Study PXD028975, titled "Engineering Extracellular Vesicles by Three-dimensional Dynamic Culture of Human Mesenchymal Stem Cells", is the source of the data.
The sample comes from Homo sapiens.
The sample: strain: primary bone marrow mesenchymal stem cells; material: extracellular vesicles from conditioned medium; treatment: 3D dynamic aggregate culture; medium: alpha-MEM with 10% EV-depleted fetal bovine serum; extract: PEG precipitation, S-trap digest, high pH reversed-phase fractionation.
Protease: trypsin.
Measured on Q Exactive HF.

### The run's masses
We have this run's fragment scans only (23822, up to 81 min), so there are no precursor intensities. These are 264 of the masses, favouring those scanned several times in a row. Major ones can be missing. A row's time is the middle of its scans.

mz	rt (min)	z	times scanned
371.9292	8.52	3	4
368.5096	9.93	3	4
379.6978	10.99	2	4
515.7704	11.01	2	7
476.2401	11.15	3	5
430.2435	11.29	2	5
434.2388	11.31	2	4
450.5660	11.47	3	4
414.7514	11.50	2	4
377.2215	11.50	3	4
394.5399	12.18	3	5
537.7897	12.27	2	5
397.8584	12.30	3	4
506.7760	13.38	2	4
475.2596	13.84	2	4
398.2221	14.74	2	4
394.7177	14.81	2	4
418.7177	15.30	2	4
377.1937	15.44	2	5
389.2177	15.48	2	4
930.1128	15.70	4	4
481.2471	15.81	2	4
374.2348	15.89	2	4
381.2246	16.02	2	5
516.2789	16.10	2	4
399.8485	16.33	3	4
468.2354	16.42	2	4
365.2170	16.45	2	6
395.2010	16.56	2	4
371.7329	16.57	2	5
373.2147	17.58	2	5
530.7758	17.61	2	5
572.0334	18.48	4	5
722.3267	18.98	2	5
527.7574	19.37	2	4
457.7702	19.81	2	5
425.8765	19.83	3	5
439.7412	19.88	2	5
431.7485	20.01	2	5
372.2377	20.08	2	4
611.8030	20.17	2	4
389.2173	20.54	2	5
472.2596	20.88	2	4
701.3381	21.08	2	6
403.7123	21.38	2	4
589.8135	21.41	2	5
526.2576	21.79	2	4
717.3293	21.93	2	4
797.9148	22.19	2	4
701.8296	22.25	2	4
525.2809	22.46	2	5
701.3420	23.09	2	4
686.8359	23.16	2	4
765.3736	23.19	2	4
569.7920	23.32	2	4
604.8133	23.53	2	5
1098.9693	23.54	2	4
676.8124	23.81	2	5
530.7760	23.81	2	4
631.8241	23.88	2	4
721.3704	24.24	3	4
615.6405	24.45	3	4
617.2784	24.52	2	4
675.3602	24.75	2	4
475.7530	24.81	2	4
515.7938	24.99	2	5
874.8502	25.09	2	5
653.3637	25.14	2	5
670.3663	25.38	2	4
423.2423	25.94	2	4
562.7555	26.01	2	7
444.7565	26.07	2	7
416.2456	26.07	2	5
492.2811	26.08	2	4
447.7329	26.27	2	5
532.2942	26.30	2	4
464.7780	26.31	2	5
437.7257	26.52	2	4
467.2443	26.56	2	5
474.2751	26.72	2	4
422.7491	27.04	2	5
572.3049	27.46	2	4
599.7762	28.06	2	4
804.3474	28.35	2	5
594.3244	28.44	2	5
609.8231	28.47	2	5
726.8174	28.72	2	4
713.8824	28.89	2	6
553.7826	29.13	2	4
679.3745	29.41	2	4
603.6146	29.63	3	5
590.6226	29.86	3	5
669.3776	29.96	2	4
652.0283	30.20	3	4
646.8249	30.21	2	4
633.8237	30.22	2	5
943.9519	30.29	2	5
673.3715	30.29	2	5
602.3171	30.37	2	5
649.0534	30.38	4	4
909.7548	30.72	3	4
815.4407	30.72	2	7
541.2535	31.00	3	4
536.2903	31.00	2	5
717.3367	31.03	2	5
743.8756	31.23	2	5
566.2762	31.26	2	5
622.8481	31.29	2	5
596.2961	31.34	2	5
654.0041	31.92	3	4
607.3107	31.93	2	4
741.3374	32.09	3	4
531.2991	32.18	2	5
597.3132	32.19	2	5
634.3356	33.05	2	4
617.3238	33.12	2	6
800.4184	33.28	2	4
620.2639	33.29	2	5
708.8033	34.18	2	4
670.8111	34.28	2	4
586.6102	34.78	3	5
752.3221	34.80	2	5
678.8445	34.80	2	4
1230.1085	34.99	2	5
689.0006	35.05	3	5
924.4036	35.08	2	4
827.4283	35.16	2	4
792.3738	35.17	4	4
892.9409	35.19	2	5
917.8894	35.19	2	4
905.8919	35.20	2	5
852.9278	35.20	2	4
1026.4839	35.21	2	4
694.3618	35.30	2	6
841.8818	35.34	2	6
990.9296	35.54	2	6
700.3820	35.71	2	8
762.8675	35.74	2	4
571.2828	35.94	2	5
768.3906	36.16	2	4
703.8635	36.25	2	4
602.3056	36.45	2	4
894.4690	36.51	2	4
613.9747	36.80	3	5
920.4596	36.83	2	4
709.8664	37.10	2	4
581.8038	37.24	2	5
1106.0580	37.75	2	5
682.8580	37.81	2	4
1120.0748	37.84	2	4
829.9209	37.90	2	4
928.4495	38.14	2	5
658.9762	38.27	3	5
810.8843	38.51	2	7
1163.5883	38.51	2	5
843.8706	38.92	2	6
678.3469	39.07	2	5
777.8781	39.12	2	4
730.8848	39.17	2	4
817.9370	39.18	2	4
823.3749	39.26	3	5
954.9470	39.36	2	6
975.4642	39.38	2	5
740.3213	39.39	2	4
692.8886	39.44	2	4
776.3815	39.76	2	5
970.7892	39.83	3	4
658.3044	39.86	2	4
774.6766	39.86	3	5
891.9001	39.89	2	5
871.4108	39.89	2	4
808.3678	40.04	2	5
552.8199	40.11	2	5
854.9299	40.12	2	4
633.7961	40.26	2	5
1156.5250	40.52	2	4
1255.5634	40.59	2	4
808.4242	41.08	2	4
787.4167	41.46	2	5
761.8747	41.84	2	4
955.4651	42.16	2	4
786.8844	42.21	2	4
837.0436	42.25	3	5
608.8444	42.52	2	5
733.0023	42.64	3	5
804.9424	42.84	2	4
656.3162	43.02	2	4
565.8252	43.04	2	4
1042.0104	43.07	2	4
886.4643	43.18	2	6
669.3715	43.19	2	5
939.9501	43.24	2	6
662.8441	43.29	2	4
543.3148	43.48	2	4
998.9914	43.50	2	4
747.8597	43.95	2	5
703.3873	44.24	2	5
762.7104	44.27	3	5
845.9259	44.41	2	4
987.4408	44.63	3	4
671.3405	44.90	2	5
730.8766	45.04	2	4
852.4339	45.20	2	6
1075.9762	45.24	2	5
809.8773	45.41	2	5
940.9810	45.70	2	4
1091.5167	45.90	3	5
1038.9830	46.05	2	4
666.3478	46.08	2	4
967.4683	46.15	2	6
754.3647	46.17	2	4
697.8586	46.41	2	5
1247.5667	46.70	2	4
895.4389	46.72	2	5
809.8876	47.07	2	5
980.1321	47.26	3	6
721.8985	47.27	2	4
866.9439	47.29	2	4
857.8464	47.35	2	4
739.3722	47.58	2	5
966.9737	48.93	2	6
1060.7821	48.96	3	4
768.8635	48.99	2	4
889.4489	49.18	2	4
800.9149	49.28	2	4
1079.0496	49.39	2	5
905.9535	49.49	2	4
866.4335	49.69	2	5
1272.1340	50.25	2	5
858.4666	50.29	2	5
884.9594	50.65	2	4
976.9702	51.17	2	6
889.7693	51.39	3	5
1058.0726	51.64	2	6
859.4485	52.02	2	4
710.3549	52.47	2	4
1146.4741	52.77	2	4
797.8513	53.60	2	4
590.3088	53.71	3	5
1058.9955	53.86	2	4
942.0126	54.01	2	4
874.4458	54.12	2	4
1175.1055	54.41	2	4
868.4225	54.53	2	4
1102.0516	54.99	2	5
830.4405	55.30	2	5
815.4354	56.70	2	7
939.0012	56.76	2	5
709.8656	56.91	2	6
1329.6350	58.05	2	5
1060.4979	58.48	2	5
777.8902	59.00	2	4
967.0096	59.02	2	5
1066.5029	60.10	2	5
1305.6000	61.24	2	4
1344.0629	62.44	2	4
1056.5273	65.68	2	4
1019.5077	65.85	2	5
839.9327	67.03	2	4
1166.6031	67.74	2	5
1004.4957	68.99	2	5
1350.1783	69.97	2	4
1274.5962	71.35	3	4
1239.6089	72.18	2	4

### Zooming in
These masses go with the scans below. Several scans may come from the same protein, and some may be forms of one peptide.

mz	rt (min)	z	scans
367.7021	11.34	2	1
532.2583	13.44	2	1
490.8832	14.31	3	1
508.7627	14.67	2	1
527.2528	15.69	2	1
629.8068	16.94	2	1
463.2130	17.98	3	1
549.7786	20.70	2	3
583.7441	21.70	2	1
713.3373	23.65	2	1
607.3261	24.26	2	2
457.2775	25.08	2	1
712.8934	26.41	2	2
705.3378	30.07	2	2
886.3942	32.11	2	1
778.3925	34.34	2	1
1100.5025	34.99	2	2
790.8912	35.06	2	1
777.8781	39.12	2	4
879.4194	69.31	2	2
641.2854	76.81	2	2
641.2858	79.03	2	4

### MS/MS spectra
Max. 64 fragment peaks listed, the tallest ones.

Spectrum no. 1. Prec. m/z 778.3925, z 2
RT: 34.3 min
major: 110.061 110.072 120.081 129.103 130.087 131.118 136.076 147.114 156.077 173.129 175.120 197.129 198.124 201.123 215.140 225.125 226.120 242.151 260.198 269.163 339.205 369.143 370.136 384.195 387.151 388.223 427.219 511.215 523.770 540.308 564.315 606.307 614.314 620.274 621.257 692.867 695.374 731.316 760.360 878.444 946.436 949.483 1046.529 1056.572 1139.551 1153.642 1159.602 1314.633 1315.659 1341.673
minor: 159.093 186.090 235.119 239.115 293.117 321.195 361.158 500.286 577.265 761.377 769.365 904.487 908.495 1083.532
Marked peaks: 110.07 [imm(H)], 136.08 [imm(Y)], 695.37 [y6], 156.08 [y1], 427.22 [internal PTID], 242.15 [b2], 269.16 [y2], 225.13 [b2-NH3], 1314.63 [y12], 540.31 [internal PTIDI], 384.20 [y3], 908.50 [y8]
Putative peptide: IQGGYENVPTIDIH [moderate]

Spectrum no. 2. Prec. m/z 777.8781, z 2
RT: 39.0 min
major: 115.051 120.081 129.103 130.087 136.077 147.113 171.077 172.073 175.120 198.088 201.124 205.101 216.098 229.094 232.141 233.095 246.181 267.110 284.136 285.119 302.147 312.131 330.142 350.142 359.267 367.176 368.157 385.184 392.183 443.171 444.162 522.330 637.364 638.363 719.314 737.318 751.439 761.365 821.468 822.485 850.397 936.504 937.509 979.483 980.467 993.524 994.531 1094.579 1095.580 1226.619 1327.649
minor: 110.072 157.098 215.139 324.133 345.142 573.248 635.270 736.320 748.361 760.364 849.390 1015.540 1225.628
Marked peaks: 330.14 [b4], 147.11 [y1], 312.13 [b4-H2O], 1094.58 [y10], 993.52 [y9], 522.33 [y4], 246.18 [y2], 229.09 [b3], 136.08 [imm(Y)], 637.36 [y5], 115.05 [b2], 129.10 [y1-H2O], 392.18 [internal IDY], 130.09 [y1-NH3], 359.27 [y3], 821.47 [y7], 937.51 [y8 iso1], 443.17 [b5-H2O], 302.15 [a4], 936.50 [y8], 444.16 [b5-NH3], 1225.63 [y11], 345.14 [internal TGDA]
Putative peptide: GGNTMTGDAIDYLVK [very strong]

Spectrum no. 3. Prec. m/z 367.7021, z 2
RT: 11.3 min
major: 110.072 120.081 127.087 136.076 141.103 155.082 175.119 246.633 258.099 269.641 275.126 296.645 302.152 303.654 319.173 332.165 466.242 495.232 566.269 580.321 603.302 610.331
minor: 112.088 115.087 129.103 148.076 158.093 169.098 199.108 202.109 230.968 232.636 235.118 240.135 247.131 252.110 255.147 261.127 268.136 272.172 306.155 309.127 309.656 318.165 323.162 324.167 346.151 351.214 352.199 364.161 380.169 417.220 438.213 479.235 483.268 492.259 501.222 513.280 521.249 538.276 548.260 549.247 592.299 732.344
Marked peaks: 175.12 [y1], 580.32 [y6], 466.24 [y5-NH3], 127.09 [a2], 155.08 [b2], 158.09 [y1-NH3], 483.27 [y5], 112.09 [imm(R-NH3)]
Putative peptide: GPPGPPGR [strong]

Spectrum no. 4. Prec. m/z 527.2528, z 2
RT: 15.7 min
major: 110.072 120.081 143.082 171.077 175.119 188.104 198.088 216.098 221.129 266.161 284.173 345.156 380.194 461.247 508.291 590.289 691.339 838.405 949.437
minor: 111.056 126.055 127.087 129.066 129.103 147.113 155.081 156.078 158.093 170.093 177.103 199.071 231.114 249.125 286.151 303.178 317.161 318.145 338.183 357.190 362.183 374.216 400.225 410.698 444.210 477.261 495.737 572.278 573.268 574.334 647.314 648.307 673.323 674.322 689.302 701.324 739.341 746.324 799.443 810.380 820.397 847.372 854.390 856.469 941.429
Marked peaks: 691.34 [y7], 838.41 [y8], 120.08 [imm(F)], 188.10 [a2], 461.25 [y5], 590.29 [y6], 216.10 [b2], 175.12 [y1], 198.09 [b2-H2O], 221.13 [internal TF-CO], 345.16 [b3-H2O], 820.40 [y8-H2O], 129.07 [internal AG], 374.22 [y4], 249.13 [internal TF], 303.18 [y3], 572.28 [y6-H2O], 286.15 [y3-NH3], 231.11 [internal TF-H2O], 673.32 [y7-H2O], 158.09 [y1-NH3], 199.07 [b2-NH3], 410.70 [y8-H2O++], 573.27 [y6-NH3], 357.19 [y4-NH3]
Putative peptide: NTFTESAGAR [very strong]

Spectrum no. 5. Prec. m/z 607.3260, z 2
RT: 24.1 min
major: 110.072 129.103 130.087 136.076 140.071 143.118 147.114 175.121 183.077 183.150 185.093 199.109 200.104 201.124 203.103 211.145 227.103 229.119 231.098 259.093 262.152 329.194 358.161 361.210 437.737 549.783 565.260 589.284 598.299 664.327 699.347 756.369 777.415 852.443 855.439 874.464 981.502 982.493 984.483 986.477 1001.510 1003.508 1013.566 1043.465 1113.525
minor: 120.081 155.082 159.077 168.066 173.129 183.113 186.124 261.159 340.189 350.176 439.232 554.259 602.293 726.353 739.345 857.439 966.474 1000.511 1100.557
Marked peaks: 874.46 [y8], 183.15 [a2], 211.15 [b2], 262.15 [y2], 664.33 [y6], 565.26 [y5], 1003.51 [y9], 175.12 [y1], 437.74 [y8++], 777.42 [y7], 986.48 [y9-NH3], 1100.56 [y10], 340.19 [b3], 857.44 [y8-NH3]
Putative peptide: LPEPIVSTDSR [moderate] or IPEPLVSTDSR [very weak]
Leucine and isoleucine cannot be told apart here.
Further peaks fit a co-eluting peptide: VEEVGPYTYR [z=2] - 229.12 [b2], 358.16 [b3], 439.23 [y3], 602.29 [y4], 699.35 [y5], 756.37 [y6], 855.44 [y7], 984.48 [y8], 1113.53 [y9]

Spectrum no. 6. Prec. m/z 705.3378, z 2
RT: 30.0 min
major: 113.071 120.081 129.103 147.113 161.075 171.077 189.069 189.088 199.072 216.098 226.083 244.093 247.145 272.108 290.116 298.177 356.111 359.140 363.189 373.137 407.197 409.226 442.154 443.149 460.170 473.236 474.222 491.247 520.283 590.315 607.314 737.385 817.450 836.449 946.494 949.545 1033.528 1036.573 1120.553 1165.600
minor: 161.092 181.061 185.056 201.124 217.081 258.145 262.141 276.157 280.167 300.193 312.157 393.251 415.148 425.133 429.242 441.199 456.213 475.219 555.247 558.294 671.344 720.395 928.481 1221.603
Marked peaks: 817.45 [y7], 161.08 [a2], 189.07 [b2], 407.20 [y3], 607.31 [y5], 147.11 [y1], 1033.53 [y9], 1120.55 [y10], 409.23 [y7++], 290.12 [b3], 946.49 [y8], 298.18 [internal PIS], 129.10 [y1-H2O], 520.28 [y4], 359.14 [b4-H2O], 272.11 [b3-H2O], 276.16 [y2], 928.48 [y8-H2O], 258.15 [y2-H2O], 1221.60 [y11], 280.17 [internal PIS-H2O], 671.34 [internal PISIME], 720.40 [y6]
Putative peptide: GMTSSEPISIMEK [very strong]

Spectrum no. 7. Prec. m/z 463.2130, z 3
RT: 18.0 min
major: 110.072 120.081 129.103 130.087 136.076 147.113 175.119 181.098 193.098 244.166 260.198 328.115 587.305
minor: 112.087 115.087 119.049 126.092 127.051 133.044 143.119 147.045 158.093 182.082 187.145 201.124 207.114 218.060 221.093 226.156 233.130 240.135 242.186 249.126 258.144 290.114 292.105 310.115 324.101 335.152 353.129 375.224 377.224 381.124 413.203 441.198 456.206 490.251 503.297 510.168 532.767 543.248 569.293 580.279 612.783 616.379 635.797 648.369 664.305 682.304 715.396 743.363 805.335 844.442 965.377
Marked peaks: 136.08 [imm(Y)], 129.10 [y1-H2O], 147.11 [y1], 260.20 [y2], 587.31 [y5], 130.09 [y1-NH3], 193.10 [internal GY-CO], 328.12 [internal PDD], 381.12 [b3], 133.04 [imm(C(cam))], 240.14 [internal EK-H2O], 218.06 [internal C(cam)G], 324.10 [b2], 221.09 [internal GY], 441.20 [internal PDDI], 715.40 [y6], 456.21 [internal KPDD], 569.29 [y5-H2O], 844.44 [y7], 490.25 [y4], 510.17 [internal C(cam)GYE], 375.22 [y3], 612.78 [y10++], 532.77 [y9++], 258.14 [internal EK], 353.13 [a3], 226.16 [internal KP], 242.19 [y2-H2O]
Putative peptide: YC(cam)GYEKPDDIK [very strong]

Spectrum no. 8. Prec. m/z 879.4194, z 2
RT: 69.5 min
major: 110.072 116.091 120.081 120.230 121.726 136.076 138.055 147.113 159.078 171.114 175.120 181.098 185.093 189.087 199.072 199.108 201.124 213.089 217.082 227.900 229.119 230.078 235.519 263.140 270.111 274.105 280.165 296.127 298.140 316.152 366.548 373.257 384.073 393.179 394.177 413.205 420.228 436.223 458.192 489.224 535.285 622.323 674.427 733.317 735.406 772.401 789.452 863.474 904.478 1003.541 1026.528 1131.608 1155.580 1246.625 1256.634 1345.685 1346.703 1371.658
Marked peaks: 201.12 [a2], 229.12 [b2], 622.32 [y6], 1026.53 [y9], 1371.66 [y12], 436.22 [y4], 136.08 [imm(Y)], 298.14 [b3-H2O], 147.11 [y1], 316.15 [b3], 863.47 [y8], 1256.63 [y11], 735.41 [y7], 1155.58 [y10], 274.11 [internal SAD], 535.29 [y5]
Putative peptide: DLSADTEYQISVSAMK [very strong]

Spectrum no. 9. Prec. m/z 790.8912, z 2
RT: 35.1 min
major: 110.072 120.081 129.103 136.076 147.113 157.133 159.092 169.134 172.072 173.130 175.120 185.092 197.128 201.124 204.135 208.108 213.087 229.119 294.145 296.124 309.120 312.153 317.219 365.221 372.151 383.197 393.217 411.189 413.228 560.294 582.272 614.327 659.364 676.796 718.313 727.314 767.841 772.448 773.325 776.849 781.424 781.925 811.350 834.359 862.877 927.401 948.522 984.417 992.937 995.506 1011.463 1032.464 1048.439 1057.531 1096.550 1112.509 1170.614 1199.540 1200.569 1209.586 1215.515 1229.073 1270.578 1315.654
Marked peaks: 1096.55 [y10], 129.10 [y1-H2O], 204.14 [y2], 995.51 [y9], 136.08 [imm(Y)], 147.11 [y1], 317.22 [y3], 372.15 [b4]
Putative peptide: EAGNITTDGYEILGK [strong]

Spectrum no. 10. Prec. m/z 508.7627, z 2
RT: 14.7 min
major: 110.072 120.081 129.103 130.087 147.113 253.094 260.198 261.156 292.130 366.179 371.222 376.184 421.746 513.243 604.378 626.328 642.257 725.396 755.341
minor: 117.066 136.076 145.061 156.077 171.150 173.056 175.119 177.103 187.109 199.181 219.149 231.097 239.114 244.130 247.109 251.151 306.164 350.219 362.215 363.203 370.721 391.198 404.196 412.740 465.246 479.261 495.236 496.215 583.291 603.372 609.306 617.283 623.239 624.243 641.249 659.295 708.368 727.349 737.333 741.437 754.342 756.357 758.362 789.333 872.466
Marked peaks: 120.08 [imm(F)], 147.11 [y1], 129.10 [y1-H2O], 110.07 [imm(H)], 130.09 [y1-NH3], 292.13 [b3], 626.33 [y5], 513.24 [y4], 725.40 [y6], 261.16 [y2], 376.18 [y3], 253.09 [internal HD], 366.18 [internal LHD], 145.06 [b2], 251.15 [internal LH], 465.25 [y8++], 117.07 [a2], 363.20 [y6++], 496.22 [y4-NH3], 391.20 [b4], 609.31 [y5-NH3], 350.22 [internal VLH], 708.37 [y6-NH3], 495.24 [y4-H2O], 872.47 [y7], 244.13 [y2-NH3]
Putative peptide: SGFVLHDNK [very strong]

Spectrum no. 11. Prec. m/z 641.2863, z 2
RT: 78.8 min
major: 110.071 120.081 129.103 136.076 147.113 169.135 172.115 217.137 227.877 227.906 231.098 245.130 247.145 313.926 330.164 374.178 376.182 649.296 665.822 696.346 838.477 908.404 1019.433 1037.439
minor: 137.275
Marked peaks: 217.14 [a2], 245.13 [b2], 1037.44 [y8], 129.10 [y1-H2O], 908.40 [y7], 1019.43 [y8-H2O], 147.11 [y1], 374.18 [b3]
Putative peptide: LMEQASC(cam)WEK [strong]

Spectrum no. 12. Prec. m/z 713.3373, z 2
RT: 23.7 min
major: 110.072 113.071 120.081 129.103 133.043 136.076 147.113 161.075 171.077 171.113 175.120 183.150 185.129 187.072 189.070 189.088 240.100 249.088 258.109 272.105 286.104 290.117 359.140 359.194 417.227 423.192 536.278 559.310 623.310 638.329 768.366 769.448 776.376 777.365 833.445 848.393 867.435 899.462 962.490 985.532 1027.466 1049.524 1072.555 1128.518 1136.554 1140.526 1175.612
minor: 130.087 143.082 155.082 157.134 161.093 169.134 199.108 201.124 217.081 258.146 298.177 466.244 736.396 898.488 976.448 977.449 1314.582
Compared with scan 6, this peptide measures about 16.00 Da heavier. The peaks in common include scan 6's b2, b3 and y1. Moved by the same mass: scan 6's y3 to 423.19, y4 to 536.28, y5 to 623.31, y6 to 736.40, y7 to 833.45.
Marked peaks: 833.45 [y7], 769.45 [y7-CH4SO], 161.08 [a2], 623.31 [y5], 423.19 [y3], 189.07 [b2], 129.10 [y1-H2O], 559.31 [y5-CH4SO], 290.12 [b3], 1049.52 [y9], 147.11 [y1], 1136.55 [y10], 1072.56 [y10-CH4SO], 272.11 [b3-H2O], 536.28 [y4], 417.23 [y7++], 359.19 [y3-CH4SO], 962.49 [y8], 359.14 [b4-H2O], 298.18 [internal PIS], 898.49 [y8-CH4SO], 258.15 [y2-H2O], 736.40 [y6], 130.09 [y1-NH3]
Putative peptide: GMTSSEPISIM(ox)EK [very strong]

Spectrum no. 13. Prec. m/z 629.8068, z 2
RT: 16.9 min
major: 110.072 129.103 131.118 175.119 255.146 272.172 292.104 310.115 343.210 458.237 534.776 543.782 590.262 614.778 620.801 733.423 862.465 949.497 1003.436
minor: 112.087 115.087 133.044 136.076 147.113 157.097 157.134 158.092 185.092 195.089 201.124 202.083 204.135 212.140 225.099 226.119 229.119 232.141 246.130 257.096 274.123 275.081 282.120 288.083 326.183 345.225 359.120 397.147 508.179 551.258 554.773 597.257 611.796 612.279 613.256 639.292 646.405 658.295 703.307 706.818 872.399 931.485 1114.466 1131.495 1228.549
Marked peaks: 110.07 [imm(H)], 949.50 [y9], 862.47 [y8], 175.12 [y1], 310.12 [b3], 733.42 [y7], 543.78 [y10++], 620.80 [prec-H2O++], 534.78 [y10-H2O++], 292.10 [b3-H2O], 232.14 [y2], 397.15 [b4], 282.12 [a3], 931.49 [y9-H2O], 158.09 [y1-NH3], 112.09 [imm(R-NH3)], 345.23 [y3], 508.18 [b5-H2O]
Putative peptide: DGHSESSTLIGR [very strong]

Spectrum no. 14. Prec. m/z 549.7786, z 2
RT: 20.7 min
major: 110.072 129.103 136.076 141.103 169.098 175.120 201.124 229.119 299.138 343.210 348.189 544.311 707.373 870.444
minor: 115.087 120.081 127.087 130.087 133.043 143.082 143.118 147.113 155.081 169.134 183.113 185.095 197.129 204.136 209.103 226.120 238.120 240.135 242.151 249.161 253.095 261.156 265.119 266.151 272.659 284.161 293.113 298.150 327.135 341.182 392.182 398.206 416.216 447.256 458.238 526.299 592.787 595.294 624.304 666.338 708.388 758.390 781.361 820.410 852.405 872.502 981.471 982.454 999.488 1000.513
Marked peaks: 544.31 [y6], 201.12 [a2], 229.12 [b2], 136.08 [imm(Y)], 348.19 [y4], 707.37 [y7], 870.44 [y8], 299.14 [internal YY-CO], 129.10 [y1-H2O], 169.13 [internal PV-CO], 147.11 [y1], 261.16 [y3], 999.49 [y9], 197.13 [internal PV], 284.16 [internal PVS], 392.18 [b3], 327.14 [internal YY], 266.15 [internal PVS-H2O], 265.12 [internal EY-CO], 526.30 [y6-H2O], 130.09 [y1-NH3], 447.26 [y5], 272.66 [y6++], 341.18 [internal PVSG], 293.11 [internal EY], 204.14 [y2], 981.47 [y9-H2O], 982.45 [y9-NH3], 398.21 [internal PVSGG]
Putative peptide: VEYYPVSGGK [very strong]

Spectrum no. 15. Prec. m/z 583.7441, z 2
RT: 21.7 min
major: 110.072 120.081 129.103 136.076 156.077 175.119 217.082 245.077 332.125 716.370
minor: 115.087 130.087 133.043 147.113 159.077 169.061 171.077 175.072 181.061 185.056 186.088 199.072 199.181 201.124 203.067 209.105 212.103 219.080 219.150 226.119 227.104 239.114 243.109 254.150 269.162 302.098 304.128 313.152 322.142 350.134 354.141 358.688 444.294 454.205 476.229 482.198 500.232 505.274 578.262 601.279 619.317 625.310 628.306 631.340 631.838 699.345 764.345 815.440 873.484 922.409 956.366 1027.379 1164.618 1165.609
Marked peaks: 110.07 [imm(H)], 156.08 [y1], 136.08 [imm(Y)], 217.08 [a2], 245.08 [b2], 601.28 [y5], 269.16 [y2], 304.13 [internal GTY-H2O], 764.35 [y6], 500.23 [y4], 133.04 [imm(C(cam))], 302.10 [b3], 922.41 [y8], 322.14 [internal GTY]
Putative peptide: DEGTYTC(cam)ALH [strong]

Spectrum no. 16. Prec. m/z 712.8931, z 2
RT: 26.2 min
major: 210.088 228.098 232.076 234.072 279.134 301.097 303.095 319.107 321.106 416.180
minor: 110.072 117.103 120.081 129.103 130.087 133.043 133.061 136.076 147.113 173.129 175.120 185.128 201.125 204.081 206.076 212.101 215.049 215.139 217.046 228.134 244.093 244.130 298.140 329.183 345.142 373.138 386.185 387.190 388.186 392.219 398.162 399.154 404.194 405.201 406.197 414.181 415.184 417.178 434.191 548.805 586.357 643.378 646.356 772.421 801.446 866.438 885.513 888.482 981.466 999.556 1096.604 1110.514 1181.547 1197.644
Marked peaks: 1096.60 [y11], 228.13 [b2], 643.38 [y7], 129.10 [y1-H2O], 147.11 [y1], 1197.64 [y12], 772.42 [y8], 329.18 [b3], 885.51 [y9], 999.56 [y10], 130.09 [y1-NH3], 548.81 [y11++], 586.36 [y6]
Putative peptide: VQTPNLEGPGVSVK [strong]

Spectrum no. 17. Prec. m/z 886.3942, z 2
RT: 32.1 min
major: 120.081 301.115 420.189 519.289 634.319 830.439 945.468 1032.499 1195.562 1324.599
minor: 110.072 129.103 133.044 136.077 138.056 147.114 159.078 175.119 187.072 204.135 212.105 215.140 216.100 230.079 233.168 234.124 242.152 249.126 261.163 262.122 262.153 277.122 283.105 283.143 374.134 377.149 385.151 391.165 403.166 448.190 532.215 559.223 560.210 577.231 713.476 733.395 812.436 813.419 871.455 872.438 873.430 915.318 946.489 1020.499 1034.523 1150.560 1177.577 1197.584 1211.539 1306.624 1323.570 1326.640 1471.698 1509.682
Marked peaks: 830.44 [y8], 1195.56 [y11], 519.29 [y5], 1032.50 [y10], 301.12 [b3], 1324.60 [y12], 945.47 [y9], 120.08 [imm(F)], 634.32 [y6], 175.12 [y1], 234.12 [internal NF-CO], 262.12 [internal NF], 136.08 [imm(Y)], 187.07 [b2], 577.23 [b5], 391.17 [internal NFE], 277.12 [internal FE], 230.08 [internal DN], 559.22 [b5-H2O], 262.15 [y2], 249.13 [internal FE-CO], 813.42 [y8-NH3], 377.15 [internal DNF], 283.11 [b3-H2O], 159.08 [a2], 812.44 [y8-H2O]
Putative peptide: ADNFEYSDPVDGSISR [very strong]

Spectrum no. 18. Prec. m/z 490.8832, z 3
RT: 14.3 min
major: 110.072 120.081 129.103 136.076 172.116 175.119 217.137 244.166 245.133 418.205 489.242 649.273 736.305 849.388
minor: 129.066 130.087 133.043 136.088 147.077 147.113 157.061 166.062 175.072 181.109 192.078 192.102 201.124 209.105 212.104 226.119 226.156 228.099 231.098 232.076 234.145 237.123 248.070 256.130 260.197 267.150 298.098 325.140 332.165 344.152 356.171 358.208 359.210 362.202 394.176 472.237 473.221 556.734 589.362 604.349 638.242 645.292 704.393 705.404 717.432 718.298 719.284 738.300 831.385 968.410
Marked peaks: 129.10 [y1-H2O], 110.07 [imm(H)], 120.08 [imm(F)], 209.11 [b2], 147.11 [y1], 133.04 [imm(C(cam))], 130.09 [y1-NH3], 638.24 [y5], 356.17 [b3], 181.11 [a2], 234.15 [y2], 968.41 [y8], 394.18 [y3], 344.15 [b6-H2O++]
Putative peptide: AHFFSDKDEC(cam)SK [strong]

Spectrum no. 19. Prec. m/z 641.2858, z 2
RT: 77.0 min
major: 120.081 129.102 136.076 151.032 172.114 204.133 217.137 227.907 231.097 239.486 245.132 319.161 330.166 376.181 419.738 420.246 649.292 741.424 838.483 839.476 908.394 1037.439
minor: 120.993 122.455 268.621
The same precursor as scan 11, but 2 min earlier. Recurring here: that scan's b2, y7 and y8.
Marked peaks: 217.14 [a2], 908.39 [y7], 1037.44 [y8], 245.13 [b2], 129.10 [y1-H2O]
Putative peptide: LMEQASC(cam)WEK [weak]

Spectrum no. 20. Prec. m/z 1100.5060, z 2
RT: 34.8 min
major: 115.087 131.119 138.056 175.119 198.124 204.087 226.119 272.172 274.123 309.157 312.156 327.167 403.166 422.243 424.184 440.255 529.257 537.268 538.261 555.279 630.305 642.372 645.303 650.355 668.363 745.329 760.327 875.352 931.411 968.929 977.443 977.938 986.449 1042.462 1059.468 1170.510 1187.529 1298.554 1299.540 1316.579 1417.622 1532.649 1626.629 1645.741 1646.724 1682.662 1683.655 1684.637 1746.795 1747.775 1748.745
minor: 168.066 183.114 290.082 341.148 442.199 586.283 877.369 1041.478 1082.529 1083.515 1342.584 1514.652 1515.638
Marked peaks: 226.12 [internal PQ], 630.31 [y5], 529.26 [y4], 1532.65 [y12], 555.28 [b5], 931.41 [y7], 327.17 [internal PQT], 1417.62 [y11], 1187.53 [y9], 745.33 [y6], 1059.47 [y8], 1645.74 [y13], 1746.80 [y14], 986.45 [y16++], 272.17 [y2], 309.16 [internal PQT-H2O], 977.94 [y16-NH3++], 1316.58 [y10], 977.44 [y16-H2O++], 537.27 [b5-H2O], 198.12 [internal PQ-CO], 175.12 [y1], 668.36 [b6], 1170.51 [y9-NH3], 650.36 [b6-H2O], 1299.54 [y10-NH3], 1298.55 [y10-H2O], 341.15 [internal DPQ]
Putative peptide: LDPQTLDTEQQWDTPC(cam)PR [very strong]

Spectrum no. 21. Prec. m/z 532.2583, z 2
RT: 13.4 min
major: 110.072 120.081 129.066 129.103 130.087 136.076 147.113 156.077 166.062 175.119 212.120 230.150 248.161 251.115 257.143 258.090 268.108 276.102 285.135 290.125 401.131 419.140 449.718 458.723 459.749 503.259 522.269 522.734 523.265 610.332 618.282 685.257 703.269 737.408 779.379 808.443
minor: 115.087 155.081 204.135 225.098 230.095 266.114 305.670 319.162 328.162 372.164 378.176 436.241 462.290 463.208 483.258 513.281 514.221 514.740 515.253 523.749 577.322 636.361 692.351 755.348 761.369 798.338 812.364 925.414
Marked peaks: 110.07 [imm(H)], 129.10 [y1-H2O], 285.14 [b2], 779.38 [y7], 248.16 [y2], 147.11 [y1], 458.72 [y8++], 130.09 [y1-NH3], 257.14 [a2], 120.08 [imm(F)], 419.14 [internal SDDT], 449.72 [y8-H2O++], 685.26 [b6-H2O], 703.27 [b6], 230.15 [y2-H2O], 462.29 [y4], 692.35 [y6], 523.75 [prec-NH3++], 372.16 [b3], 577.32 [y5], 798.34 [b7-H2O], 225.10 [internal HS], 761.37 [y7-H2O]
Putative peptide: FHSDDTITK [very strong]

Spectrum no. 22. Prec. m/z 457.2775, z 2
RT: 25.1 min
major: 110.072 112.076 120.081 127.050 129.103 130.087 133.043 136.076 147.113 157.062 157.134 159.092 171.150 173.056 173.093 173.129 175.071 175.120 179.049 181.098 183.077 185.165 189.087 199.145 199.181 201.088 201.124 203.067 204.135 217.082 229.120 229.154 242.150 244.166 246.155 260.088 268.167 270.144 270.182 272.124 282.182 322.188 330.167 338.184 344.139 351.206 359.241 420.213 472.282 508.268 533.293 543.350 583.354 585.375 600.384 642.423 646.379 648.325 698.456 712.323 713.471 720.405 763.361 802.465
Marked peaks: 175.12 [y1], 600.38 [y5], 359.24 [y3], 713.47 [y6], 583.35 [y5-NH3], 173.09 [a2], 201.09 [b2], 246.16 [y2], 183.08 [b2-H2O]
Putative peptide: EAIQLIAR [moderate]

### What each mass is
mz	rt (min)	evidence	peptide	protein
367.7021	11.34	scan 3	GPPGPPGR	COL12A1 (or a close relative)
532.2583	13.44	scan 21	FHSDDTITK	BMP1
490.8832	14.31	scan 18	AHFFSDKDEC(cam)SK	BMP1 (or a close relative)
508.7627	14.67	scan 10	SGFVLHDNK	BMP1
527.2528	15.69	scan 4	NTFTESAGAR	COL12A1
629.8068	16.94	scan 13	DGHSESSTLIGR	BMP1
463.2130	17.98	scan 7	YC(cam)GYEKPDDIK	BMP1
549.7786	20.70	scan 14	VEYYPVSGGK	COL12A1
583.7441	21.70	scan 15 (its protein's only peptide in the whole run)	DEGTYTC(cam)ALH	THY1 (rests on one peptide)
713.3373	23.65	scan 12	GMTSSEPISIM(ox)EK	COL12A1
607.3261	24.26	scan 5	LPEPIVSTDSR (I or L uncertain)	BMP1 (or a close relative)
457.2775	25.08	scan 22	EAIQLIAR (uncertain)	PGM1, if the peptide is right
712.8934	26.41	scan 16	VQTPNLEGPGVSVK	COL12A1
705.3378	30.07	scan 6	GMTSSEPISIMEK	COL12A1
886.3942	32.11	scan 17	ADNFEYSDPVDGSISR	PGM1
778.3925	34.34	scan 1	IQGGYENVPTIDIH (uncertain)	PLOD1, if the peptide is right
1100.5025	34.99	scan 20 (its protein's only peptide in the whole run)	LDPQTLDTEQQWDTPC(cam)PR	OLFML3 (rests on one peptide)
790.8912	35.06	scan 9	EAGNITTDGYEILGK	COL12A1
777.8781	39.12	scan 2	GGNTMTGDAIDYLVK	COL12A1
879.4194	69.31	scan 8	DLSADTEYQISVSAMK	COL12A1
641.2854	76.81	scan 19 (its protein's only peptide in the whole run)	LMEQASC(cam)WEK (uncertain)	KAT6B, if the peptide is right (rests on one peptide)
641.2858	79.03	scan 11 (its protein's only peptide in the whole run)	LMEQASC(cam)WEK	KAT6B (rests on one peptide)

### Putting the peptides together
- Scans 2, 3, 4, 6, 8, 9, 12, 14 and 16: 8 peptides of Collagen alpha-1(XII) chain (COL12A1, Q99715). These scans cover residues 214-238, 393-421, 1417-1426, 2274-2287, 2676-2690 and 3021-3028 of its 3063 residues. 1 of the peptides could also come from a close relative.
- Scans 5, 7, 10, 13, 18 and 21: 6 peptides of Bone morphogenetic protein 1 (BMP1, P13497). These scans cover residues 401-411, 497-519, 698-709, 731-739 and 958-966 of its 986 residues. 2 of the peptides could also come from a close relative.